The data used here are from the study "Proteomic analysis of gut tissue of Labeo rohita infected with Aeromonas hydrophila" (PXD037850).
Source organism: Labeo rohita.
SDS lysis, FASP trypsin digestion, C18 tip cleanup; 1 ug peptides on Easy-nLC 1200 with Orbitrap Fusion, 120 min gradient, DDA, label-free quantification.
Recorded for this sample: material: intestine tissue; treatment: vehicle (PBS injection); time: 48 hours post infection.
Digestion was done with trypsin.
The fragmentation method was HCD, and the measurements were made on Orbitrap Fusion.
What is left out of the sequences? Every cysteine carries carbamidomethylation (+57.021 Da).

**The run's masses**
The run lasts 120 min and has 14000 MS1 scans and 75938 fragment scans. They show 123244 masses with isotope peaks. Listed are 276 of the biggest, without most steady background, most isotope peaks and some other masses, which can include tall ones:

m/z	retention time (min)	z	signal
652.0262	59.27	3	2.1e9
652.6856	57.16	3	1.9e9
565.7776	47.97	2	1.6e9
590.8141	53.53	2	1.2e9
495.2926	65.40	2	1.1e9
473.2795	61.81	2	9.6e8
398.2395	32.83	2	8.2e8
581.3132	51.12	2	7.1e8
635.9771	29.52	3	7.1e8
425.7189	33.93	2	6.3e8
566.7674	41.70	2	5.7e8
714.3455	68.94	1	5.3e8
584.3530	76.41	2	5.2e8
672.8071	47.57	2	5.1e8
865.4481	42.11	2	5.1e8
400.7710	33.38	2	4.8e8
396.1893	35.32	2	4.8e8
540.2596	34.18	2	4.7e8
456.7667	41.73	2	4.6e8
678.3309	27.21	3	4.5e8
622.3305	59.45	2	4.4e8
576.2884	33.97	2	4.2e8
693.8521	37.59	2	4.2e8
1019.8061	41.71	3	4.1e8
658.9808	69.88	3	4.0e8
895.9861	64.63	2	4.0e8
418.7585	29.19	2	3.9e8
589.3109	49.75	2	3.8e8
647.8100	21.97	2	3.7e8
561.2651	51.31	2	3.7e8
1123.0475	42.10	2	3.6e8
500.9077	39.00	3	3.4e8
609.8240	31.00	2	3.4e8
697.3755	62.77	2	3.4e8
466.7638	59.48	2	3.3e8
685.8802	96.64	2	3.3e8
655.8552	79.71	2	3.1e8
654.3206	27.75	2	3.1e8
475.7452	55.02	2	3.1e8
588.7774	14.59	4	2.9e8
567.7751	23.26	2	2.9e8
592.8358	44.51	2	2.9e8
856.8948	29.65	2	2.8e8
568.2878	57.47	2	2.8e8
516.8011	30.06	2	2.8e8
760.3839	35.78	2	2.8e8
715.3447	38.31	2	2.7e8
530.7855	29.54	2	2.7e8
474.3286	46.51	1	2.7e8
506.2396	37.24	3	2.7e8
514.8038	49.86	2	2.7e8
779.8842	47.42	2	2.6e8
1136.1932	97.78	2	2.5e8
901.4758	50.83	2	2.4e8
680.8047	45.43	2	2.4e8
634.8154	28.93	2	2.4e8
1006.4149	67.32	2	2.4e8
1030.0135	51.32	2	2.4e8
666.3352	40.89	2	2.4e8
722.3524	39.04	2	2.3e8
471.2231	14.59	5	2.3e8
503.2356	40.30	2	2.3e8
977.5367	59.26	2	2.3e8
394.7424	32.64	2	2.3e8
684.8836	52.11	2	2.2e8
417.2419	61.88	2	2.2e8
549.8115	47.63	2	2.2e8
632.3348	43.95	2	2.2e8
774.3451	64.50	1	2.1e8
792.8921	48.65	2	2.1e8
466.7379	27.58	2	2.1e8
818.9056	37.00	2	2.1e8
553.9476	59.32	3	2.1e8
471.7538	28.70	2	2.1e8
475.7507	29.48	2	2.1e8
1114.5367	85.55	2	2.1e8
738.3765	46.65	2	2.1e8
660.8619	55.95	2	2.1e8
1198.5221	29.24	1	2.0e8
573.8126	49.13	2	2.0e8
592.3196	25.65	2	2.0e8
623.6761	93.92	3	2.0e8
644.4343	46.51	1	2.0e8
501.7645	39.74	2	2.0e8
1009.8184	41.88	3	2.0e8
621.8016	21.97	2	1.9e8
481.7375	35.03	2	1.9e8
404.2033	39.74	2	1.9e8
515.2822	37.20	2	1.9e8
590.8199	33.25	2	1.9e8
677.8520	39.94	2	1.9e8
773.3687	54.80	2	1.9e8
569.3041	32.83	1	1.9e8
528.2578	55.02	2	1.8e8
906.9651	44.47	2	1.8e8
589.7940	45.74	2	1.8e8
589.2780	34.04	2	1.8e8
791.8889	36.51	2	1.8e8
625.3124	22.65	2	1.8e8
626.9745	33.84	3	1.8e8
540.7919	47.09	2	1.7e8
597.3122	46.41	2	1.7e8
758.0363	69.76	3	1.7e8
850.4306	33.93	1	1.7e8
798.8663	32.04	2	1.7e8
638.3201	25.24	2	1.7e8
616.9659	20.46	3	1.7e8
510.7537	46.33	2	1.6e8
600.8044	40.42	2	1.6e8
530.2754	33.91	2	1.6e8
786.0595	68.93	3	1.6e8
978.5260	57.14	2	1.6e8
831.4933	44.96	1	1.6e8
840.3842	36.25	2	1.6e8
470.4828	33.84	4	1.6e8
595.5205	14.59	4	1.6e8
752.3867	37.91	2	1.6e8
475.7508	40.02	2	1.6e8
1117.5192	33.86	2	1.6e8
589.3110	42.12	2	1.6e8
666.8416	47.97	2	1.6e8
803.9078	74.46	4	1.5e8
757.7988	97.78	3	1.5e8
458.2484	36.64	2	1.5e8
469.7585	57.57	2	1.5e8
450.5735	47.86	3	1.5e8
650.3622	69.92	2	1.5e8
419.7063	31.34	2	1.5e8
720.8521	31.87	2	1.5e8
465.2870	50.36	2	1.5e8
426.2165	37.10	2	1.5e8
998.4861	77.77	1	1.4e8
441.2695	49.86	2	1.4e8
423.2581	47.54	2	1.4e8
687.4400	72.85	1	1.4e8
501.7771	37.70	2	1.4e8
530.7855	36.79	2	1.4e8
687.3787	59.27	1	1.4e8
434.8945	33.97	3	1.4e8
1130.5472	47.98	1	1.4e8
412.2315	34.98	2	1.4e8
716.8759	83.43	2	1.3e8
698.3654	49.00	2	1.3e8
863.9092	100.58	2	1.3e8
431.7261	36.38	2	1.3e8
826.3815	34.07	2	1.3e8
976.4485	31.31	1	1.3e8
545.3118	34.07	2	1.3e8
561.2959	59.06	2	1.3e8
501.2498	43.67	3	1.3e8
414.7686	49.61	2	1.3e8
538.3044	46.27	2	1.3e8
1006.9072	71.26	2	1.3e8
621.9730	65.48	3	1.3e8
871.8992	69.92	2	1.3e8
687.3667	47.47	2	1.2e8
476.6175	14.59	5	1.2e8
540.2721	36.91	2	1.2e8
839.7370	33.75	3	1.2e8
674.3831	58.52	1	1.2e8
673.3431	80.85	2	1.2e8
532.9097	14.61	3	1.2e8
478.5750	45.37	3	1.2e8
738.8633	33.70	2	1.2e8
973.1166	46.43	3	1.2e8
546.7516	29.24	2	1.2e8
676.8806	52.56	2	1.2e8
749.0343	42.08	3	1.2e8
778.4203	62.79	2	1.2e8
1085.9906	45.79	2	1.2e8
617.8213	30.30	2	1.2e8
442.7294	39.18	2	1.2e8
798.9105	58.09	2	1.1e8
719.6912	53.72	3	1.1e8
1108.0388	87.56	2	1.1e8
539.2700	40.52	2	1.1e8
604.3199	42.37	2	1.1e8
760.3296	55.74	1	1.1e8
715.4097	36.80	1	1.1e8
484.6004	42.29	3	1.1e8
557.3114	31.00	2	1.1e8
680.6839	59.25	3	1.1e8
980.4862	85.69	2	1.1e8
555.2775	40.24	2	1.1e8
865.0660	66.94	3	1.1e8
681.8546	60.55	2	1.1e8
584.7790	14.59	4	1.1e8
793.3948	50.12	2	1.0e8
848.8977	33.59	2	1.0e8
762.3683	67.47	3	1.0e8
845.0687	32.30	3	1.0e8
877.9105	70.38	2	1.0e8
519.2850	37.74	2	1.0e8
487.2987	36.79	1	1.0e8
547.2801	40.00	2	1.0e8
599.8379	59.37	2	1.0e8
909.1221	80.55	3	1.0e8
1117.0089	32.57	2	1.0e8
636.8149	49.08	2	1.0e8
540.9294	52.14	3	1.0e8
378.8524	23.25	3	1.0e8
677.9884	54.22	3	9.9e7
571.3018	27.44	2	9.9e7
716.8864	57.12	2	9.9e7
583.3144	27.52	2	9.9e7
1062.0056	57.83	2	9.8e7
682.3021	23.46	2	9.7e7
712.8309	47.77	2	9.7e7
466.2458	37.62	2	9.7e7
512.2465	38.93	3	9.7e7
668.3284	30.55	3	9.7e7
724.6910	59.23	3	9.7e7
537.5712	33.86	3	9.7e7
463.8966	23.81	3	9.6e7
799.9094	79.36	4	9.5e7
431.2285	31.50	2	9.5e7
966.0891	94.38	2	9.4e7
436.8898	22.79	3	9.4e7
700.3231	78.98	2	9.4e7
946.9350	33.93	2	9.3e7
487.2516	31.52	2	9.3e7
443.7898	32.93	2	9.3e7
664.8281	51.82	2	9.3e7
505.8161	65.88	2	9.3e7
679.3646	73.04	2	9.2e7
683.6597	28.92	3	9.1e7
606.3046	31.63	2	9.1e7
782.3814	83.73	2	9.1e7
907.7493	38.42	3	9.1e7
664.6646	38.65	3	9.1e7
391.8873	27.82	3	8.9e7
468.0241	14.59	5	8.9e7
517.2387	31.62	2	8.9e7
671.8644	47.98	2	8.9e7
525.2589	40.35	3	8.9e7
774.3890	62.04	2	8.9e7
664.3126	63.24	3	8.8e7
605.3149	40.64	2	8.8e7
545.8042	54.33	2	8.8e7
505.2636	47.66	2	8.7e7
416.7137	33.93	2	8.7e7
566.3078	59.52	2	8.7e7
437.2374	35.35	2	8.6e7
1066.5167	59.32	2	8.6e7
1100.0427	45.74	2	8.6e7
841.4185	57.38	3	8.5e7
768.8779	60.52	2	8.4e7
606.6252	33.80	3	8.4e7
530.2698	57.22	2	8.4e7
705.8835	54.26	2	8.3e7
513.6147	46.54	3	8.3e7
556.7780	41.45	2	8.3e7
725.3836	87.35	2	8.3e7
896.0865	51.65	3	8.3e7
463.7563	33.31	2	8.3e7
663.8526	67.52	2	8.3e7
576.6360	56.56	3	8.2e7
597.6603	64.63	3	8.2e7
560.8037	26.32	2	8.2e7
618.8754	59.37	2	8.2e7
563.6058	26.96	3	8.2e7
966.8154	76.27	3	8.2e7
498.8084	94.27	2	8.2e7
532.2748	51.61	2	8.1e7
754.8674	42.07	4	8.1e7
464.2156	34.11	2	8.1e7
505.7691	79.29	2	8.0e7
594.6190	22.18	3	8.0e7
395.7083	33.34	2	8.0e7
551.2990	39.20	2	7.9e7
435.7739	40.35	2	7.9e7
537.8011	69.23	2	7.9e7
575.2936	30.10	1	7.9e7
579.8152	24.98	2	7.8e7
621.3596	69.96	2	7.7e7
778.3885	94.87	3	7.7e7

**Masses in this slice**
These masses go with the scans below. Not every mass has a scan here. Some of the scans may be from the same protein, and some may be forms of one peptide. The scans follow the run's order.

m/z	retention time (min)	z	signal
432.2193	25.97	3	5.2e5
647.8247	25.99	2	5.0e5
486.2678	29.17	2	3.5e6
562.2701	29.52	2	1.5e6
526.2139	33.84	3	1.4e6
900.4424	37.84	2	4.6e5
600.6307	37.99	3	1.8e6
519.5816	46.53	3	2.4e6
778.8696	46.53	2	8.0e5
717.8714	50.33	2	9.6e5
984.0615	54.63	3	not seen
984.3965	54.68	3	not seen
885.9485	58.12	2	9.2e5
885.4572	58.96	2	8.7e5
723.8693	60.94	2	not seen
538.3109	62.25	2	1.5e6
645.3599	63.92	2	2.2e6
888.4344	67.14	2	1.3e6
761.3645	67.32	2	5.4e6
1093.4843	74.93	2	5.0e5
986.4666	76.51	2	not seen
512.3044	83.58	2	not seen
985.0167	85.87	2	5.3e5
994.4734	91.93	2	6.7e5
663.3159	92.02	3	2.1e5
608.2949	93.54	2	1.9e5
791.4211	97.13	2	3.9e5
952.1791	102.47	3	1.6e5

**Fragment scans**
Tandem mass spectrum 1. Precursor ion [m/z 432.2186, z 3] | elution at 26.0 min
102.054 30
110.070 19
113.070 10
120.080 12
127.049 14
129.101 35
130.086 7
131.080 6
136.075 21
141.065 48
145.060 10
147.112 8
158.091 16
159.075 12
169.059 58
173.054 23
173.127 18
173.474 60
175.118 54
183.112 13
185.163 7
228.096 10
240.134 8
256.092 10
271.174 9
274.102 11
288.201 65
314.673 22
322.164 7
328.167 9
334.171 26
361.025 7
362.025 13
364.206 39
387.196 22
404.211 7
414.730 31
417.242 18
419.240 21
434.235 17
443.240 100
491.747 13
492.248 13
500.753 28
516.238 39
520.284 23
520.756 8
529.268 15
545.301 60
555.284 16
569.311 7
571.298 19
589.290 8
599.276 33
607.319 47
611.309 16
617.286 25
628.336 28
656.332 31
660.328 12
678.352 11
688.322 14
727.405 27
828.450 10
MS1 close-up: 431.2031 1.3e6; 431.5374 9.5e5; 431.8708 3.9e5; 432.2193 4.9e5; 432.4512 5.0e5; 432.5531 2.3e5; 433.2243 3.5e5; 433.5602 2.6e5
Peaks accounted for: 102.054 imm(E), 158.091 y1-NH3+, 175.118 y1+, 271.174 y2-NH3+, 288.201 y2+, 387.196 b3+, 419.240 y3+, 516.238 b4+, 520.284 y4+, 589.290 a5+, 599.276 b5-H2O+, 607.319 y5+, 617.286 b5+, 660.328 a6+, 678.352 y6+, 688.322 b6+
What it could be: {"RTEETASTMIR": "99%"}
Protein: Alanine--tRNA ligase (AARS, A0A498MDH5)

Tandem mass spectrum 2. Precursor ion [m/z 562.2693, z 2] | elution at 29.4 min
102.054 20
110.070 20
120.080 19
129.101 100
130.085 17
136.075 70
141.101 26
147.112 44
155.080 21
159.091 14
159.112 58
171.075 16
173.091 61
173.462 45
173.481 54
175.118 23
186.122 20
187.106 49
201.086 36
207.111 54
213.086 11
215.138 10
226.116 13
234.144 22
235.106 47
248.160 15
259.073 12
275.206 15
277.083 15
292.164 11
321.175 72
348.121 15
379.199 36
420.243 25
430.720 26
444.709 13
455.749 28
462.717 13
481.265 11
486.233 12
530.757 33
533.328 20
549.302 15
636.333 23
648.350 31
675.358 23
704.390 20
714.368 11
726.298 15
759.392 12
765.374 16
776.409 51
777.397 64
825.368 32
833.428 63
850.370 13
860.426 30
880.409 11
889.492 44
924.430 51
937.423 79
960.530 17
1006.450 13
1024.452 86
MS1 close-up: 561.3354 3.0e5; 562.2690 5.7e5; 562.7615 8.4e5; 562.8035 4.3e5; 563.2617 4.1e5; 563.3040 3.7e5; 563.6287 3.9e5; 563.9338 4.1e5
Peaks accounted for: 102.054 imm(E), 129.101 y1-H2O+, 130.085 y1-NH3+, 147.112 y1+, 159.112 a2+, 187.106 b2+, 226.116 b3-H2O+, 248.160 y2+, 379.199 y3+, 549.302 y5+, 636.333 y6+, 765.374 y7+, 880.409 y8+, 937.423 y9+, 1006.450 y10-H2O+, 1024.452 y10+
What it could be: {"VSGDESAVMTK": "99%"}
Protein: Kunitz-type protease inhibitor 1 (H4Q32_010676, A0ABQ8LUV4)
Further peaks fit a co-eluting peptide: AEM(+15.99)EDLVSSK, charge 2, m/z 562.76; its peaks: 201.086 b2+, 234.144 y2+, 321.175 y3+, 348.121 b3+, 420.243 y4+, 533.328 y5+, 648.350 y6+, 777.397 y7+, 924.430 y8+

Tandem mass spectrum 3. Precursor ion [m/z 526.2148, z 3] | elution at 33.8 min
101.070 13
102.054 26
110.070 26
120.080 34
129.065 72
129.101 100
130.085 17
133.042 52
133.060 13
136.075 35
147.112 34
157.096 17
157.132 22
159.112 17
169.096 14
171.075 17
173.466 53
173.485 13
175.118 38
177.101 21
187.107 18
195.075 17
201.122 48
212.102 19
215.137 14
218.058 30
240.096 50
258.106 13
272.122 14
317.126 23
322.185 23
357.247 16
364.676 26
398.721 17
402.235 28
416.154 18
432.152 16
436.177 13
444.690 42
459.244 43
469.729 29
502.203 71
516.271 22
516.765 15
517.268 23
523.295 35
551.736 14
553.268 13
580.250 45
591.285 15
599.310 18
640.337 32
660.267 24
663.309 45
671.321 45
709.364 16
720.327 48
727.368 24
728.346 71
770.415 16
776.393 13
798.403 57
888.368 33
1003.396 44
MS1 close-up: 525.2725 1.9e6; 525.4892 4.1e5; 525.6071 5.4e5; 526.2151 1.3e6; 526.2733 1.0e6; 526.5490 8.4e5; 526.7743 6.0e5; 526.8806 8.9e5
Peaks accounted for: 101.070 imm(Q), 102.054 a1+, 110.070 imm(H), 120.080 imm(F), 133.042 imm(C(cam)), 175.118 y1+, 240.096 b2-H2O+, 258.106 b2+, 272.122 int(GVD), 317.126 int(CGV), 322.185 y2+, 364.676 y6++, 432.152 int(CGVD), 436.177 y7-NH3++, 444.690 y7++, 459.244 y3+, 502.203 y8++, 551.736 y9++, 580.250 y10++, 660.267 y11++, 671.321 y5+, 728.346 y6+, 888.368 y7+, 1003.396 y8+
What it could be: {"EQCGVDCGPDHFR": "99%"}
Protein: Kunitz-type protease inhibitor 1 (H4Q32_010676, A0ABQ8LUV4)

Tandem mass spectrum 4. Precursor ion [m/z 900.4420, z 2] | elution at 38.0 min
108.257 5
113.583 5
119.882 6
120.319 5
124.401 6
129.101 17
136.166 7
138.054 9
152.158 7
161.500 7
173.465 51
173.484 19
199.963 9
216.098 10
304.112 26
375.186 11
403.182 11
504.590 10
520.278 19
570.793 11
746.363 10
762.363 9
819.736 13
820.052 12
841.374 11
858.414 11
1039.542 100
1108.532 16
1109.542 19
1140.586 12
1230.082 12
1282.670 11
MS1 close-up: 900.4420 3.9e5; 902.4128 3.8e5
Peaks accounted for: 304.112 b3+, 375.186 a4+, 403.182 b4+, 520.278 y10++, 1039.542 y10+, 1282.670 y12+
What it could be: {"TSDVDDKPPVAVTGQDR": "90%"}
Protein: Kunitz-type protease inhibitor 1 (H4Q32_010676, A0ABQ8LUV4)

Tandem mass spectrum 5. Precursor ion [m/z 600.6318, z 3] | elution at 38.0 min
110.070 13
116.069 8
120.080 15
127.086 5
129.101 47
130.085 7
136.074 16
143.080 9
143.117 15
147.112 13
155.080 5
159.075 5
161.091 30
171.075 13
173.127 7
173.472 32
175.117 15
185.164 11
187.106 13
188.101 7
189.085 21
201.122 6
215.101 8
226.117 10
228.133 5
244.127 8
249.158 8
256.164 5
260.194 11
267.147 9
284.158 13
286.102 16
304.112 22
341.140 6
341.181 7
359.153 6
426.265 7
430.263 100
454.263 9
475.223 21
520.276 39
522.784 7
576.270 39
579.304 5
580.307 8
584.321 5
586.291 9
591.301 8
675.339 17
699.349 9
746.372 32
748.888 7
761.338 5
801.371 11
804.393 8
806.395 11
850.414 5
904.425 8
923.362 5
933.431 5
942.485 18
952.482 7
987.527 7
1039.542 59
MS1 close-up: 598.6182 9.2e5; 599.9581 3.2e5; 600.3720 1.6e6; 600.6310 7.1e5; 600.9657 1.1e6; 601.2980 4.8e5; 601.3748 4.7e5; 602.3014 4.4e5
Same neutral mass as scan 4, at another charge and at about the same time. Recurring here: that scan's b3+, y10+ and y10++.
Peaks accounted for: 159.075 int(TG), 161.091 a2+, 171.075 b2-H2O+, 173.127 int(VT-CO), 175.117 y1+, 187.106 int(DV-CO), 189.085 b2+, 201.122 int(VT), 215.101 int(DV), 244.127 int(DK), 286.102 b3-H2O+, 304.112 b3+, 341.181 int(DKP), 359.153 int(DDK), 475.223 y4+, 520.276 y10++, 576.270 y5+, 584.321 y11++, 675.339 y6+, 699.349 y13++, 746.372 y7+, 748.888 y14++, 806.395 y15++, 942.485 y9+, 1039.542 y10+
What it could be: {"TSDVDDKPPVAVTGQDR": "99%"}
Protein: Kunitz-type protease inhibitor 1 (H4Q32_010676, A0ABQ8LUV4)

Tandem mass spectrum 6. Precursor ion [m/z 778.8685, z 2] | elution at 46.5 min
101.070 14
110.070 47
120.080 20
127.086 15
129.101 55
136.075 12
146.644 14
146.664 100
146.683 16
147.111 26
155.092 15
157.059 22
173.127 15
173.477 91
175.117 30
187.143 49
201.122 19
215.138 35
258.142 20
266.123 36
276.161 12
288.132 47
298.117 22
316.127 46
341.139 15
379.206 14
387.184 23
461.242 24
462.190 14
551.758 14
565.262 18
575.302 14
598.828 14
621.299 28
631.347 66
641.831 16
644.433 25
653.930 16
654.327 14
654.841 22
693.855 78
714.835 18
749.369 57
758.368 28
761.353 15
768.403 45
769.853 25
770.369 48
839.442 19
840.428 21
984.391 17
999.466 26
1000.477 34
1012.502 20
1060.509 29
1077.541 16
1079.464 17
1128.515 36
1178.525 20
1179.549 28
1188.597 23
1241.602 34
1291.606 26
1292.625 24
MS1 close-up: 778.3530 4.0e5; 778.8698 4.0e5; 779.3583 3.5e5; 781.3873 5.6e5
Peaks accounted for: 101.070 imm(Q), 110.070 imm(H), 175.117 y1+, 266.123 int(AHG), 276.161 y2+, 288.132 a2+, 298.117 b2-H2O+, 316.127 b2+, 379.206 int(AHGI), 461.242 y4+, 621.299 y11++, 631.347 y6+, 768.403 y7+, 769.853 precursor-H2O++, 839.442 y8+, 999.466 y9+, 1128.515 y10+, 1241.602 y11+
What it could be: {"EWIECAHGIGQTR": "99%"}
Protein: NADH dehydrogenase [ubiquinone] iron-sulfur protein 5 (H4Q32_006094, A0ABQ8LQ70)

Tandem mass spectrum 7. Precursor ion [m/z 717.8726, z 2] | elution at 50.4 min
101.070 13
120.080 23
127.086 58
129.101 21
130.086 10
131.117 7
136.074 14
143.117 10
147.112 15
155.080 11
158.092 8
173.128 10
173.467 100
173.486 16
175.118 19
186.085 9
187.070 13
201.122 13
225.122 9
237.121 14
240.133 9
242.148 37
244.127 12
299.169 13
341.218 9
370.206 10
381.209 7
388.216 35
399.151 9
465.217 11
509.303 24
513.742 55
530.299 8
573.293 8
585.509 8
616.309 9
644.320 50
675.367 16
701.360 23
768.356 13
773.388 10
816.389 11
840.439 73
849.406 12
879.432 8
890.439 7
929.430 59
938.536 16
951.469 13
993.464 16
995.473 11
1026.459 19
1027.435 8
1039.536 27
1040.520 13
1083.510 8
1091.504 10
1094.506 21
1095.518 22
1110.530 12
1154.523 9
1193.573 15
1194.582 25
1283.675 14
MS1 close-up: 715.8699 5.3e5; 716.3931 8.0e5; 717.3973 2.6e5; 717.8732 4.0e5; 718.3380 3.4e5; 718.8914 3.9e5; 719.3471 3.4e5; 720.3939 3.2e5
Peaks accounted for: 101.070 imm(Q), 120.080 imm(F), 158.092 y1-NH3+, 175.118 y1+, 225.122 b2-NH3+, 242.148 b2+, 341.218 b3+, 530.299 y4+, 773.388 b8-NH3+, 849.406 y7+, 993.464 y9+, 1094.506 y10+, 1095.518 y10+ isotope, 1193.573 y11+
What it could be: {"IQVTGSGFDQVQR": "99%"}
Protein: Plexin-B2 (H4Q32_021719, A0ABQ8MRG6)

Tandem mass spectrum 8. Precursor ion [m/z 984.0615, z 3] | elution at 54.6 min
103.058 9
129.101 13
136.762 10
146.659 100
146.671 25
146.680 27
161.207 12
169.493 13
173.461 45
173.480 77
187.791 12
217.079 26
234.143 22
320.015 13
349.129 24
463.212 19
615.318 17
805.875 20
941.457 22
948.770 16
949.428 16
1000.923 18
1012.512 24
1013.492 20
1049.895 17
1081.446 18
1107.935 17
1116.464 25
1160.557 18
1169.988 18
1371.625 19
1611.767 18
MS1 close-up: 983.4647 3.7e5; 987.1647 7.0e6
Peaks accounted for: 129.101 y1-H2O+, 217.079 b2+, 234.143 y2+, 463.212 y5+, 805.875 y15++, 941.457 y9+, 1000.923 y18++, 1012.512 y10+, 1107.935 y20-NH3++, 1116.464 y20++
What it could be: {"SEDCVQACCDDPNCNLALVEHGGDSK": "90%"}
Protein: Kunitz-type protease inhibitor 1 (H4Q32_010676, A0ABQ8LUV4)

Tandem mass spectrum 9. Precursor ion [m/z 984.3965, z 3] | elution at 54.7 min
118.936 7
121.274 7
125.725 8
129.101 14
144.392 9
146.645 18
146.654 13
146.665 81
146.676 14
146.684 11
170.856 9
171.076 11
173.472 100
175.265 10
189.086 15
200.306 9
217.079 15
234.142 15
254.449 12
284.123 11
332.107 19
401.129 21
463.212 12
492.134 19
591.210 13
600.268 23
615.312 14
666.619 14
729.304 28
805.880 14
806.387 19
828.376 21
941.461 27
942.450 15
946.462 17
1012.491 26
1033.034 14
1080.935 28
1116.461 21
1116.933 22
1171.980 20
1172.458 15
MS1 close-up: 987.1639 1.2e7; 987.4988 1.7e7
Peaks accounted for: 129.101 y1-H2O+, 189.086 a2+, 217.079 b2+, 234.142 y2+, 332.107 b3+, 463.212 y5+, 492.134 b4+, 591.210 b5+, 600.268 y6+, 729.304 y7+, 805.880 y15++, 806.387 y15++ isotope, 828.376 y8+, 941.461 y9+, 1012.491 y10+, 1080.935 y19++, 1116.461 y20++, 1171.980 y21-NH3++
What it could be: {"SEDCVQACCDDPNCNLALVEHGGDSK isolated at M+1": "99%"}
Protein: Kunitz-type protease inhibitor 1 (H4Q32_010676, A0ABQ8LUV4)

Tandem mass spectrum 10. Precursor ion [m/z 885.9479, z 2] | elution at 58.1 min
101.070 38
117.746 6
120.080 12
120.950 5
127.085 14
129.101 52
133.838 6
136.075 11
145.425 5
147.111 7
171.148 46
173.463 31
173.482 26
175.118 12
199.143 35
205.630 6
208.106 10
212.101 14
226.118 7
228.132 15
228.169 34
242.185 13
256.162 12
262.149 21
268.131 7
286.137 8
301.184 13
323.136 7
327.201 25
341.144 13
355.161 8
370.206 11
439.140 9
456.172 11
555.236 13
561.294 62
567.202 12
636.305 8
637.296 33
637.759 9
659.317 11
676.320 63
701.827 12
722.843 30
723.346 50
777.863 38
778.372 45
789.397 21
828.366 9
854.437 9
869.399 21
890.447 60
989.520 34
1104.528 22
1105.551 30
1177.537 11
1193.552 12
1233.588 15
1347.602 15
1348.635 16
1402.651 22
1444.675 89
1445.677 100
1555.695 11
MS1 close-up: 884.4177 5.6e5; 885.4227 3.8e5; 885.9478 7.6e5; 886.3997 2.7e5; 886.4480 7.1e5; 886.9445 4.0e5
Peaks accounted for: 101.070 imm(Q), 171.148 a2+, 175.118 y1+, 199.143 b2+, 212.101 int(PN), 226.118 int(QP), 228.132 int(VQ), 262.149 y2+, 286.137 int(LN(+0.98)G), 327.201 b3+, 341.144 int(PNE), 456.172 int(PNED), 555.236 int(PNEDV), 561.294 y5+, 676.320 y6+, 722.843 y13++, 723.346 y13++ isotope, 777.863 y14-H2O++, 778.372 y14-H2O++ isotope, 789.397 y7+, 890.447 y8+, 989.520 y9+, 1193.552 b11-NH3+, 1233.588 y11+, 1444.675 y13+, 1445.677 y13+ isotope, 1555.695 y14-NH3+
What it could be: {"VVQPNEDVTLN(+0.98)GIESR": "99%"}
Protein: Kunitz-type protease inhibitor 1 (H4Q32_010676, A0ABQ8LUV4)

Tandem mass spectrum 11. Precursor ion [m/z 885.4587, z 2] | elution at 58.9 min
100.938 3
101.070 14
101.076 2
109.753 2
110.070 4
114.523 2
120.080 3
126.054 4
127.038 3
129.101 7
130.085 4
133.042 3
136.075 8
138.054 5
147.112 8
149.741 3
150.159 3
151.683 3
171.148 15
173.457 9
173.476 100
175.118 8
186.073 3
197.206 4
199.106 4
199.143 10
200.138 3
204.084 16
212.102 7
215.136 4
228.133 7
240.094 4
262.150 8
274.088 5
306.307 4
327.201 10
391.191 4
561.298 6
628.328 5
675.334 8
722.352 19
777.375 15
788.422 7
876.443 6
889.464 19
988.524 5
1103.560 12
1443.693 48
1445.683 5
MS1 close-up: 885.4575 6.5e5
Against scan 10, the neutral mass is about 0.98 Da lighter. The peaks in common include scan 10's b2+, b3+, y1+, y2+ and y5+. Shifted by that mass: that scan's y6+ to 675.334, y7+ to 788.422, y8+ to 889.464, y9+ to 988.524, y13+ to 1443.693.
Peaks accounted for: 101.070 imm(Q), 171.148 a2+, 175.118 y1+, 199.143 b2+, 200.138 int(VQ-CO), 212.102 int(PN), 215.136 int(TL), 228.133 int(VQ), 262.150 y2+, 327.201 b3+, 391.191 y3+, 561.298 y5+, 675.334 y6+, 722.352 y13++, 777.375 y14-H2O++, 788.422 y7+, 876.443 precursor-H2O++, 889.464 y8+, 988.524 y9+, 1103.560 y10+, 1443.693 y13+
What it could be: {"VVQPNEDVTLNGIESR": "99%"}
Protein: Kunitz-type protease inhibitor 1 (H4Q32_010676, A0ABQ8LUV4)

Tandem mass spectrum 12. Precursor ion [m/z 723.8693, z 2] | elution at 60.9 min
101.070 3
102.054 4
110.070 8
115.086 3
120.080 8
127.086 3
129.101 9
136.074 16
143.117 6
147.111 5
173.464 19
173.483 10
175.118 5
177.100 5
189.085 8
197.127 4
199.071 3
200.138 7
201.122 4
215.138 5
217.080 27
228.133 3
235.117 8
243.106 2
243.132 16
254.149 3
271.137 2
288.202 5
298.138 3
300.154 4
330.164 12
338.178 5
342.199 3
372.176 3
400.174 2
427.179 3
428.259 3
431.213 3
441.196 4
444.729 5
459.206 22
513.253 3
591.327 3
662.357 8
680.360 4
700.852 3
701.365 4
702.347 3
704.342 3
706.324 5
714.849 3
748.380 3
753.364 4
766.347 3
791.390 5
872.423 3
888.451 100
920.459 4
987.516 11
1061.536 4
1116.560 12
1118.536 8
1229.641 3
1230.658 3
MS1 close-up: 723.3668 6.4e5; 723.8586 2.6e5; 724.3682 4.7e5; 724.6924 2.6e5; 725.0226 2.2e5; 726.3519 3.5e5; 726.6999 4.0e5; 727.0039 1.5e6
Peaks accounted for: none
What it could be: none found

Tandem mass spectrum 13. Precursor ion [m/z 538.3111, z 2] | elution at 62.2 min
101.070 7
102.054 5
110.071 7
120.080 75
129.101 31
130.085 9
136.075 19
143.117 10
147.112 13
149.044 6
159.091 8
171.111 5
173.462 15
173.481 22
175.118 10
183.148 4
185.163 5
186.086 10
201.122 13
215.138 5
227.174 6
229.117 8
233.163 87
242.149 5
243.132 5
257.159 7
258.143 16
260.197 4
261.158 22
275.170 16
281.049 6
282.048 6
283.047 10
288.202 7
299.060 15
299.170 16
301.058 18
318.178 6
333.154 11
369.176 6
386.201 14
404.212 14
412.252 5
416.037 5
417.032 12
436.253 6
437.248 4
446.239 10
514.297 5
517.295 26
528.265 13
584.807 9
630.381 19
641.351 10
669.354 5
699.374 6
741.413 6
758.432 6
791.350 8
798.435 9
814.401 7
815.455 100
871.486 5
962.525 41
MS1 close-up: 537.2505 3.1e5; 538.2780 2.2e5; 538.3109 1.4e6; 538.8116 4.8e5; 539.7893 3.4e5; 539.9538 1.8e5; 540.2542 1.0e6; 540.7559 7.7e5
Peaks accounted for: 101.070 imm(Q), 102.054 imm(E), 120.080 imm(F), 129.101 y1-H2O+, 130.085 y1-NH3+, 147.112 y1+, 186.086 int(GQ), 215.138 int(LE-CO), 227.174 int(IL), 233.163 a2+, 242.149 int(QI), 243.132 int(LE), 257.159 y2-H2O+, 258.143 y2-NH3+, 261.158 b2+, 275.170 y2+, 299.170 int(GQI), 318.178 b3+, 333.154 int(FGQ), 386.201 y3-H2O+, 404.212 y3+, 412.252 int(GQIL), 446.239 b4+, 517.295 y4+, 630.381 y5+, 741.413 y6-NH3+, 758.432 y6+, 798.435 y7-NH3+, 815.455 y7+, 962.525 y8+
What it could be: {"LFGQILEQK": "99%"}
Protein: D-amino-acid oxidase (H4Q32_003181, A0ABQ8MPU3)

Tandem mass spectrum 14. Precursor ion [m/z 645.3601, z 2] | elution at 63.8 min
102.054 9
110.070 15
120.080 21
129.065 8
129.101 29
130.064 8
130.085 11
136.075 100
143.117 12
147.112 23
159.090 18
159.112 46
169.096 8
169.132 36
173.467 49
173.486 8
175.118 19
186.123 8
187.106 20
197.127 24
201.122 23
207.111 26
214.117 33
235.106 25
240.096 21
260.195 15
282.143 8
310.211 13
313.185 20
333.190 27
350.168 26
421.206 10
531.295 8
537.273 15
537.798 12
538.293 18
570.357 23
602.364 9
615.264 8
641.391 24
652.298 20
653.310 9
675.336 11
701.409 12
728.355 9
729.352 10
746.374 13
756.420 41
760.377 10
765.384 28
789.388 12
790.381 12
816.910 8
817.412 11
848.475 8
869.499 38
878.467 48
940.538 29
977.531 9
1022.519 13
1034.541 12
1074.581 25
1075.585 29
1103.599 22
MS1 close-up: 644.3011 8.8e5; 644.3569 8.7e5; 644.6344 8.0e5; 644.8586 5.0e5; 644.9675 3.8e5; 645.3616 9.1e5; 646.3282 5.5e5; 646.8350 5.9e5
Peaks accounted for: 129.101 y1-H2O+, 130.085 y1-NH3+, 136.075 imm(Y), 147.112 y1+, 159.112 a2+, 169.096 b2-H2O+, 187.106 b2+, 201.122 y2-NH3+, 350.168 b3+, 421.206 b4+, 570.357 y6+, 641.391 y7+, 756.420 y8+, 869.499 y9+, 940.538 y10+, 1103.599 y11+
What it could be: {"SVYALDAPLAAAK": "99%"}
Protein: Alanine--tRNA ligase (AARS, A0A498MDH5)
Further peaks fit a co-eluting peptide: VNPVLLDYAQR, charge 2, m/z 644.36; its peaks: 175.118 y1+, 214.117 b2+, 537.273 y4+, 652.298 y5+, 765.384 y6+, 878.467 y7+, 977.531 y8+, 1074.581 y9+

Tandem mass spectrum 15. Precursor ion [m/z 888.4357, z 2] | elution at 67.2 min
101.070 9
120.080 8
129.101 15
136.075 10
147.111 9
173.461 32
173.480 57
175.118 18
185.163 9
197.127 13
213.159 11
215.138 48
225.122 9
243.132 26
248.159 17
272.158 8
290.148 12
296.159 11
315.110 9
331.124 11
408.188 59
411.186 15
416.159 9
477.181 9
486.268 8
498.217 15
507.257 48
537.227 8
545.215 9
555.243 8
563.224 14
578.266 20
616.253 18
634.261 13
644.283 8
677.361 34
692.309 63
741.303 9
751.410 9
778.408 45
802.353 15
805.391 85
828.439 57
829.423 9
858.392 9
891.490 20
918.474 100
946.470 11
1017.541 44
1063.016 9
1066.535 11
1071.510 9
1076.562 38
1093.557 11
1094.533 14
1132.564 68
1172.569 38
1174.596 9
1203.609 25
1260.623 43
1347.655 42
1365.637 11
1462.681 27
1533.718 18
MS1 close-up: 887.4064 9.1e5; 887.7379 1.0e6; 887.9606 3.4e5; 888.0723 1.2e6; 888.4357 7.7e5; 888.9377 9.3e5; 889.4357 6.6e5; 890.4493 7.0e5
Peaks accounted for: 175.118 y1+, 185.163 int(VI-CO), 213.159 int(VI), 215.138 a2+, 225.122 b2-H2O+, 243.132 b2+, 296.159 b3-H2O+, 331.124 int(ADSG), 411.186 b4-H2O+, 498.217 b5-H2O+, 578.266 y5+, 644.283 b7+, 692.309 y6+, 741.303 b8-H2O+, 805.391 y7+, 918.474 y8+, 1017.541 y9+, 1066.535 b11-H2O+, 1132.564 y10+, 1203.609 y11+, 1260.623 y12+, 1347.655 y13+, 1462.681 y14+, 1533.718 y15+
What it could be: {"ELADSGADVIINCSGVR": "99%"}
Protein: D-amino-acid oxidase (H4Q32_003181, A0ABQ8MPU3)
Further peaks fit a co-eluting peptide: TGPCFASVSNQM(+15.99)CQGQLTGIVCTK, charge 3, m/z 887.41; its peaks: 147.111 y1+, 248.159 y2+, 408.188 y3+, 416.159 b4+, 507.257 y4+, 563.224 b5+, 634.261 b6+, 677.361 y6+, 778.408 y7+, 891.490 y8+, 1076.562 y10+

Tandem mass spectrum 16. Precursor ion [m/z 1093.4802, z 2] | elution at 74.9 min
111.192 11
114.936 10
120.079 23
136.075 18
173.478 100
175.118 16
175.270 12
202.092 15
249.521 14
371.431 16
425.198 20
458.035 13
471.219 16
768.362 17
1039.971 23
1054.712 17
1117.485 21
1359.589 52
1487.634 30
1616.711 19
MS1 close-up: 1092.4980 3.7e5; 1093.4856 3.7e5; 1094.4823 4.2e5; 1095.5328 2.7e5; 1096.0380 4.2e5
Peaks accounted for: 120.079 imm(F), 136.075 imm(Y), 175.118 y1+, 768.362 y6+, 1117.485 y9+, 1359.589 y12+, 1487.634 y13+, 1616.711 y14+
What it could be: {"TSFYAEQGGQSFDEGYMLR": "90%"}
Protein: Alanine--tRNA ligase (AARS, A0A498MDH5)

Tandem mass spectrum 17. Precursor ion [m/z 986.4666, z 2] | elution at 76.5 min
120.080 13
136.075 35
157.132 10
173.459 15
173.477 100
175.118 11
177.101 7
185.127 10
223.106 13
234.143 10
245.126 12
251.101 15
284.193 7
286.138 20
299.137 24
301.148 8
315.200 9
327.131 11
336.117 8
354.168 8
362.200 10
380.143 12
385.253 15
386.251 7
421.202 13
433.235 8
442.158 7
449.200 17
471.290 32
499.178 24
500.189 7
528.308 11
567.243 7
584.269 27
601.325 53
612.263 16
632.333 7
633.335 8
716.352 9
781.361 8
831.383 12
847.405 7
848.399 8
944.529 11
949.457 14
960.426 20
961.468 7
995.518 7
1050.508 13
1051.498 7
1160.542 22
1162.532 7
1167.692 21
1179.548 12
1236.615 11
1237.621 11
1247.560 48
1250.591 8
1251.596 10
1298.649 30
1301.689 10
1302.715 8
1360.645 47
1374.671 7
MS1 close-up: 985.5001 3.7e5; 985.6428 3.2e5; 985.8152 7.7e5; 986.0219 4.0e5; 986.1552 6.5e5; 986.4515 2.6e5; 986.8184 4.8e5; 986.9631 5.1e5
Peaks accounted for: 136.075 imm(Y), 234.143 y2+, 284.193 int(GII), 286.138 int(DGI), 299.137 a2+, 327.131 b2+, 336.117 int(YDG), 362.200 y3+, 433.235 y4+, 442.158 b3+, 449.200 int(YDGI), 499.178 b4+, 584.269 a5+, 601.325 y6+, 612.263 b5+, 716.352 y7+, 831.383 y8+, 960.426 y9+, 1160.542 y11+, 1247.560 y12+, 1360.645 y13+
What it could be: {"YYDGIISSLEDDPAAQSK": "99%"}
Protein: Plexin-B2 (H4Q32_021719, A0ABQ8MRG6)

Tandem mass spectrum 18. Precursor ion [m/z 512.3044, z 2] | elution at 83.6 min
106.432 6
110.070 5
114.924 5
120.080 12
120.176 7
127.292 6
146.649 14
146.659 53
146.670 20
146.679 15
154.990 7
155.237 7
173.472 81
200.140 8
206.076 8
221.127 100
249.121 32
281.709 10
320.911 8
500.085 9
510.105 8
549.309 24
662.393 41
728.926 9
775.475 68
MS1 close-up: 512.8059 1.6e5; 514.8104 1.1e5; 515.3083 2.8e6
Peaks accounted for: 120.080 imm(F), 221.127 a2+, 249.121 b2+, 549.309 y4+, 662.393 y5+, 775.475 y6+
What it could be: {"TFLINFIR": "55%"}
Protein: Plexin-B2 (H4Q32_021719, A0ABQ8MRG6), if the peptide is right

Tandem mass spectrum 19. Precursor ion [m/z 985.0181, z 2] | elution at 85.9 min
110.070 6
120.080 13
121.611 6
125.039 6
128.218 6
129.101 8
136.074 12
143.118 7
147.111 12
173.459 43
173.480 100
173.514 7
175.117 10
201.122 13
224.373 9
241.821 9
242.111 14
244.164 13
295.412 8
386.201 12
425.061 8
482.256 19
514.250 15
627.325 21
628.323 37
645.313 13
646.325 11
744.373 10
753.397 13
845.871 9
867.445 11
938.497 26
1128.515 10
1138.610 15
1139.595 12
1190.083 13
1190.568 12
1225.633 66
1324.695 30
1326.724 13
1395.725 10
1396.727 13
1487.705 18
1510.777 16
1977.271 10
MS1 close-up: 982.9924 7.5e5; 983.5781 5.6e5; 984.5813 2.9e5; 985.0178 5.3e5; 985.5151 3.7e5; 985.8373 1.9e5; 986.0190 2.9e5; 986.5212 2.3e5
Peaks accounted for: 120.080 imm(F), 129.101 y1-H2O+, 147.111 y1+, 242.111 b3-H2O+, 386.201 int(LSNA), 482.256 y4+, 645.313 b7+, 744.373 b8+, 753.397 y7+, 867.445 y8+, 938.497 y9+, 1138.610 y11+, 1225.633 y12+, 1324.695 y13+, 1395.725 y14+, 1396.727 y14+ isotope
What it could be: {"ASTLSNAVSSLANTGISFTK": "90%"}
Protein: Phosphatidylinositol-binding clathrin assembly protein (ROHU_029922, A0A498LVX1)

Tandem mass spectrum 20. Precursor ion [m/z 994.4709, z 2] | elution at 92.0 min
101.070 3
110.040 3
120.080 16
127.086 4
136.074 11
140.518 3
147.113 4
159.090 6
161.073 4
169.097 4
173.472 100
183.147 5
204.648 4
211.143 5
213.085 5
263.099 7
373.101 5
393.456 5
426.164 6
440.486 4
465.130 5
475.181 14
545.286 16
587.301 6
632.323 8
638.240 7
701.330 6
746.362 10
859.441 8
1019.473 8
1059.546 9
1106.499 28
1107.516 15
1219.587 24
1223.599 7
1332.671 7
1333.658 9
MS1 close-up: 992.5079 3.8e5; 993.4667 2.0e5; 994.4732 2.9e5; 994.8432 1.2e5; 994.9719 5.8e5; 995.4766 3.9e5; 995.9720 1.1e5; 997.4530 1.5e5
Peaks accounted for: 120.080 imm(F), 136.074 imm(Y), 147.113 y1+, 213.085 b2-H2O+, 263.099 int(FD), 426.164 int(FDY), 475.181 b4-H2O+, 545.286 y5+, 632.323 y6+, 638.240 b5-H2O+, 746.362 y7+, 859.441 y8+, 1019.473 y9+, 1106.499 y10+, 1219.587 y11+, 1332.671 y12+
What it could be: {"ETFDYLLSCLNSPDSVK": "99%"}
Protein: D-amino-acid oxidase (H4Q32_003181, A0ABQ8MPU3)

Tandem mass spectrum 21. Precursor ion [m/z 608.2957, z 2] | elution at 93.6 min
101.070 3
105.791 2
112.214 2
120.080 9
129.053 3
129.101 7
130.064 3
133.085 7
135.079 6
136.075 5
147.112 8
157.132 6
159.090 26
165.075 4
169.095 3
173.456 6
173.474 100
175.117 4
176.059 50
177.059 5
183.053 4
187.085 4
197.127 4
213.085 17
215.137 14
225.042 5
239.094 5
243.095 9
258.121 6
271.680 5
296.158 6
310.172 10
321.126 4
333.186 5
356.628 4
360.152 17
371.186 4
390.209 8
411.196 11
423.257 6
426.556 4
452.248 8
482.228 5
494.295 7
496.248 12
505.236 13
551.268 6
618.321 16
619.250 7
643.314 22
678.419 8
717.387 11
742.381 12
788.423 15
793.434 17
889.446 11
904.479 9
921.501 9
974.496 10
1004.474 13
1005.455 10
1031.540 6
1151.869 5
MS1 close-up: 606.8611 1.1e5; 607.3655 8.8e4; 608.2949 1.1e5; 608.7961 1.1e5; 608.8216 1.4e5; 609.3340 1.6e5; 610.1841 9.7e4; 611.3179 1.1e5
Peaks accounted for: none
What it could be: unidentified

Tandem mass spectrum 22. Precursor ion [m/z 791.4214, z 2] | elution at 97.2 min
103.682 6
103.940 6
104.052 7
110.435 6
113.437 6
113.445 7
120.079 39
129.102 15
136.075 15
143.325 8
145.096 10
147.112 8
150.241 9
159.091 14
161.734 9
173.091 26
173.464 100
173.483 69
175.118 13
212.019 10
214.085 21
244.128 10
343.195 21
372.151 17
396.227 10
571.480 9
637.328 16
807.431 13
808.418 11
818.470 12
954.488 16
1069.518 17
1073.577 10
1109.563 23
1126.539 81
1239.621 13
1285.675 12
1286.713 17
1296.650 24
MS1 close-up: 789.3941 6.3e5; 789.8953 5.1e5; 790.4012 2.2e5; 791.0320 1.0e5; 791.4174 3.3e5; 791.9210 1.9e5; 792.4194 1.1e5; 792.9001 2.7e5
Peaks accounted for: 120.079 imm(F), 145.096 a2+, 173.091 b2+, 175.118 y1+, 343.195 b4+, 637.328 y5+, 807.431 y7+, 954.488 y8+, 1069.518 y9+, 1126.539 y10+, 1239.621 y11+, 1296.650 y12+
What it could be: {"TALGIGDFAVSDLFR": "99%"}
Protein: Lysophosphatidylcholine acyltransferase 1 (ROHU_025139, A0A498MJB4)

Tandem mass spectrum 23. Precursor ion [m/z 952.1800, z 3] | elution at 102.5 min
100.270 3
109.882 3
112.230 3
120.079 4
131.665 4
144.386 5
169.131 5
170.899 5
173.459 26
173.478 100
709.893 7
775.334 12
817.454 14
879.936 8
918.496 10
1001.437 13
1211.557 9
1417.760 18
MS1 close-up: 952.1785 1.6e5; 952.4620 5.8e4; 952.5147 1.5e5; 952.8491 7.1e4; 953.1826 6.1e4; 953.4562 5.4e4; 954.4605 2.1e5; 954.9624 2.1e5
Peaks accounted for: 120.079 imm(F), 775.334 b6+, 817.454 y7+, 918.496 y8+, 1001.437 b8+, 1211.557 b10+, 1417.760 y13+
What it could be: {"CPQFEIPEPLLIPVGFVTPIQFQGK": "90%"}
Protein: Plexin-B2 (H4Q32_021719, A0ABQ8MRG6)

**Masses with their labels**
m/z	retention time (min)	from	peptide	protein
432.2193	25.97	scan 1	RTEETASTMIR	AARS
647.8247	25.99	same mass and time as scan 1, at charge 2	RTEETASTMIR	AARS
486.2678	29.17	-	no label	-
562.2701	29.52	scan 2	VSGDESAVMTK	Kunitz-type protease inhibitor 1 (A0ABQ8LUV4)
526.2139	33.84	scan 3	EQCGVDCGPDHFR	Kunitz-type protease inhibitor 1 (A0ABQ8LUV4)
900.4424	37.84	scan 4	TSDVDDKPPVAVTGQDR	Kunitz-type protease inhibitor 1 (A0ABQ8LUV4)
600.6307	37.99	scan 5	TSDVDDKPPVAVTGQDR	Kunitz-type protease inhibitor 1 (A0ABQ8LUV4)
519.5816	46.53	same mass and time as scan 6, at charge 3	EWIECAHGIGQTR	NADH dehydrogenase [ubiquinone] iron-sulfur protein 5 (A0ABQ8LQ70)
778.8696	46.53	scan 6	EWIECAHGIGQTR	NADH dehydrogenase [ubiquinone] iron-sulfur protein 5 (A0ABQ8LQ70)
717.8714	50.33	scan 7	IQVTGSGFDQVQR	Plexin-B2 (A0ABQ8MRG6)
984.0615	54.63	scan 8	SEDCVQACCDDPNCNLALVEHGGDSK	Kunitz-type protease inhibitor 1 (A0ABQ8LUV4)
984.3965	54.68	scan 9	SEDCVQACCDDPNCNLALVEHGGDSK isolated at M+1	Kunitz-type protease inhibitor 1 (A0ABQ8LUV4)
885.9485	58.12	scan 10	VVQPNEDVTLN(+0.98)GIESR	Kunitz-type protease inhibitor 1 (A0ABQ8LUV4)
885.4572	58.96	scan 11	VVQPNEDVTLNGIESR	Kunitz-type protease inhibitor 1 (A0ABQ8LUV4)
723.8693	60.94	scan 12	no label	-
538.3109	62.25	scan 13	LFGQILEQK	D-amino-acid oxidase (A0ABQ8MPU3)
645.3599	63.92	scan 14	SVYALDAPLAAAK	AARS
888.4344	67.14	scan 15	ELADSGADVIINCSGVR	D-amino-acid oxidase (A0ABQ8MPU3)
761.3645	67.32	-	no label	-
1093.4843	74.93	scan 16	TSFYAEQGGQSFDEGYMLR	AARS
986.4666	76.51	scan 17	YYDGIISSLEDDPAAQSK	Plexin-B2 (A0ABQ8MRG6)
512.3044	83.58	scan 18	TFLINFIR (uncertain)	Plexin-B2 (A0ABQ8MRG6), if the peptide is right
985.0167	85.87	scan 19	ASTLSNAVSSLANTGISFTK	Phosphatidylinositol-binding clathrin assembly protein (A0A498LVX1)
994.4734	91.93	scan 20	ETFDYLLSCLNSPDSVK	D-amino-acid oxidase (A0ABQ8MPU3)
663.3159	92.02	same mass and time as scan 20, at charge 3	ETFDYLLSCLNSPDSVK	D-amino-acid oxidase (A0ABQ8MPU3)
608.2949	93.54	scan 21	no label	-
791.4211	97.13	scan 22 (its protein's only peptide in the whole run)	TALGIGDFAVSDLFR	Lysophosphatidylcholine acyltransferase 1 (A0A498MJB4) (rests on one peptide)
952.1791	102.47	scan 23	CPQFEIPEPLLIPVGFVTPIQFQGK	Plexin-B2 (A0ABQ8MRG6)

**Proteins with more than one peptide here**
- Scans 1, 14 and 16: 3 peptides of Alanine--tRNA ligase (AARS, A0A498MDH5). These scans cover residues 1209-1227, 1328-1338 and 1342-1354 of its 1643 residues.
- Scans 2, 3, 4, 5, 8, 9, 10 and 11: 5 peptides of Kunitz-type protease inhibitor 1 (H4Q32_010676, A0ABQ8LUV4). These scans cover residues 60-85, 126-158, 171-181 and 286-298 of its 485 residues.
- Scans 7, 17 and 23: 3 peptides of Plexin-B2 (H4Q32_021719, A0ABQ8MRG6). These scans cover residues 674-698, 1015-1027 and 1800-1817 of its 1904 residues. Scan 18 may belong here too.
- Scans 13, 15 and 20: 3 peptides of D-amino-acid oxidase (H4Q32_003181, A0ABQ8MPU3). These scans cover residues 321-329, 724-740 and 823-839 of its 963 residues.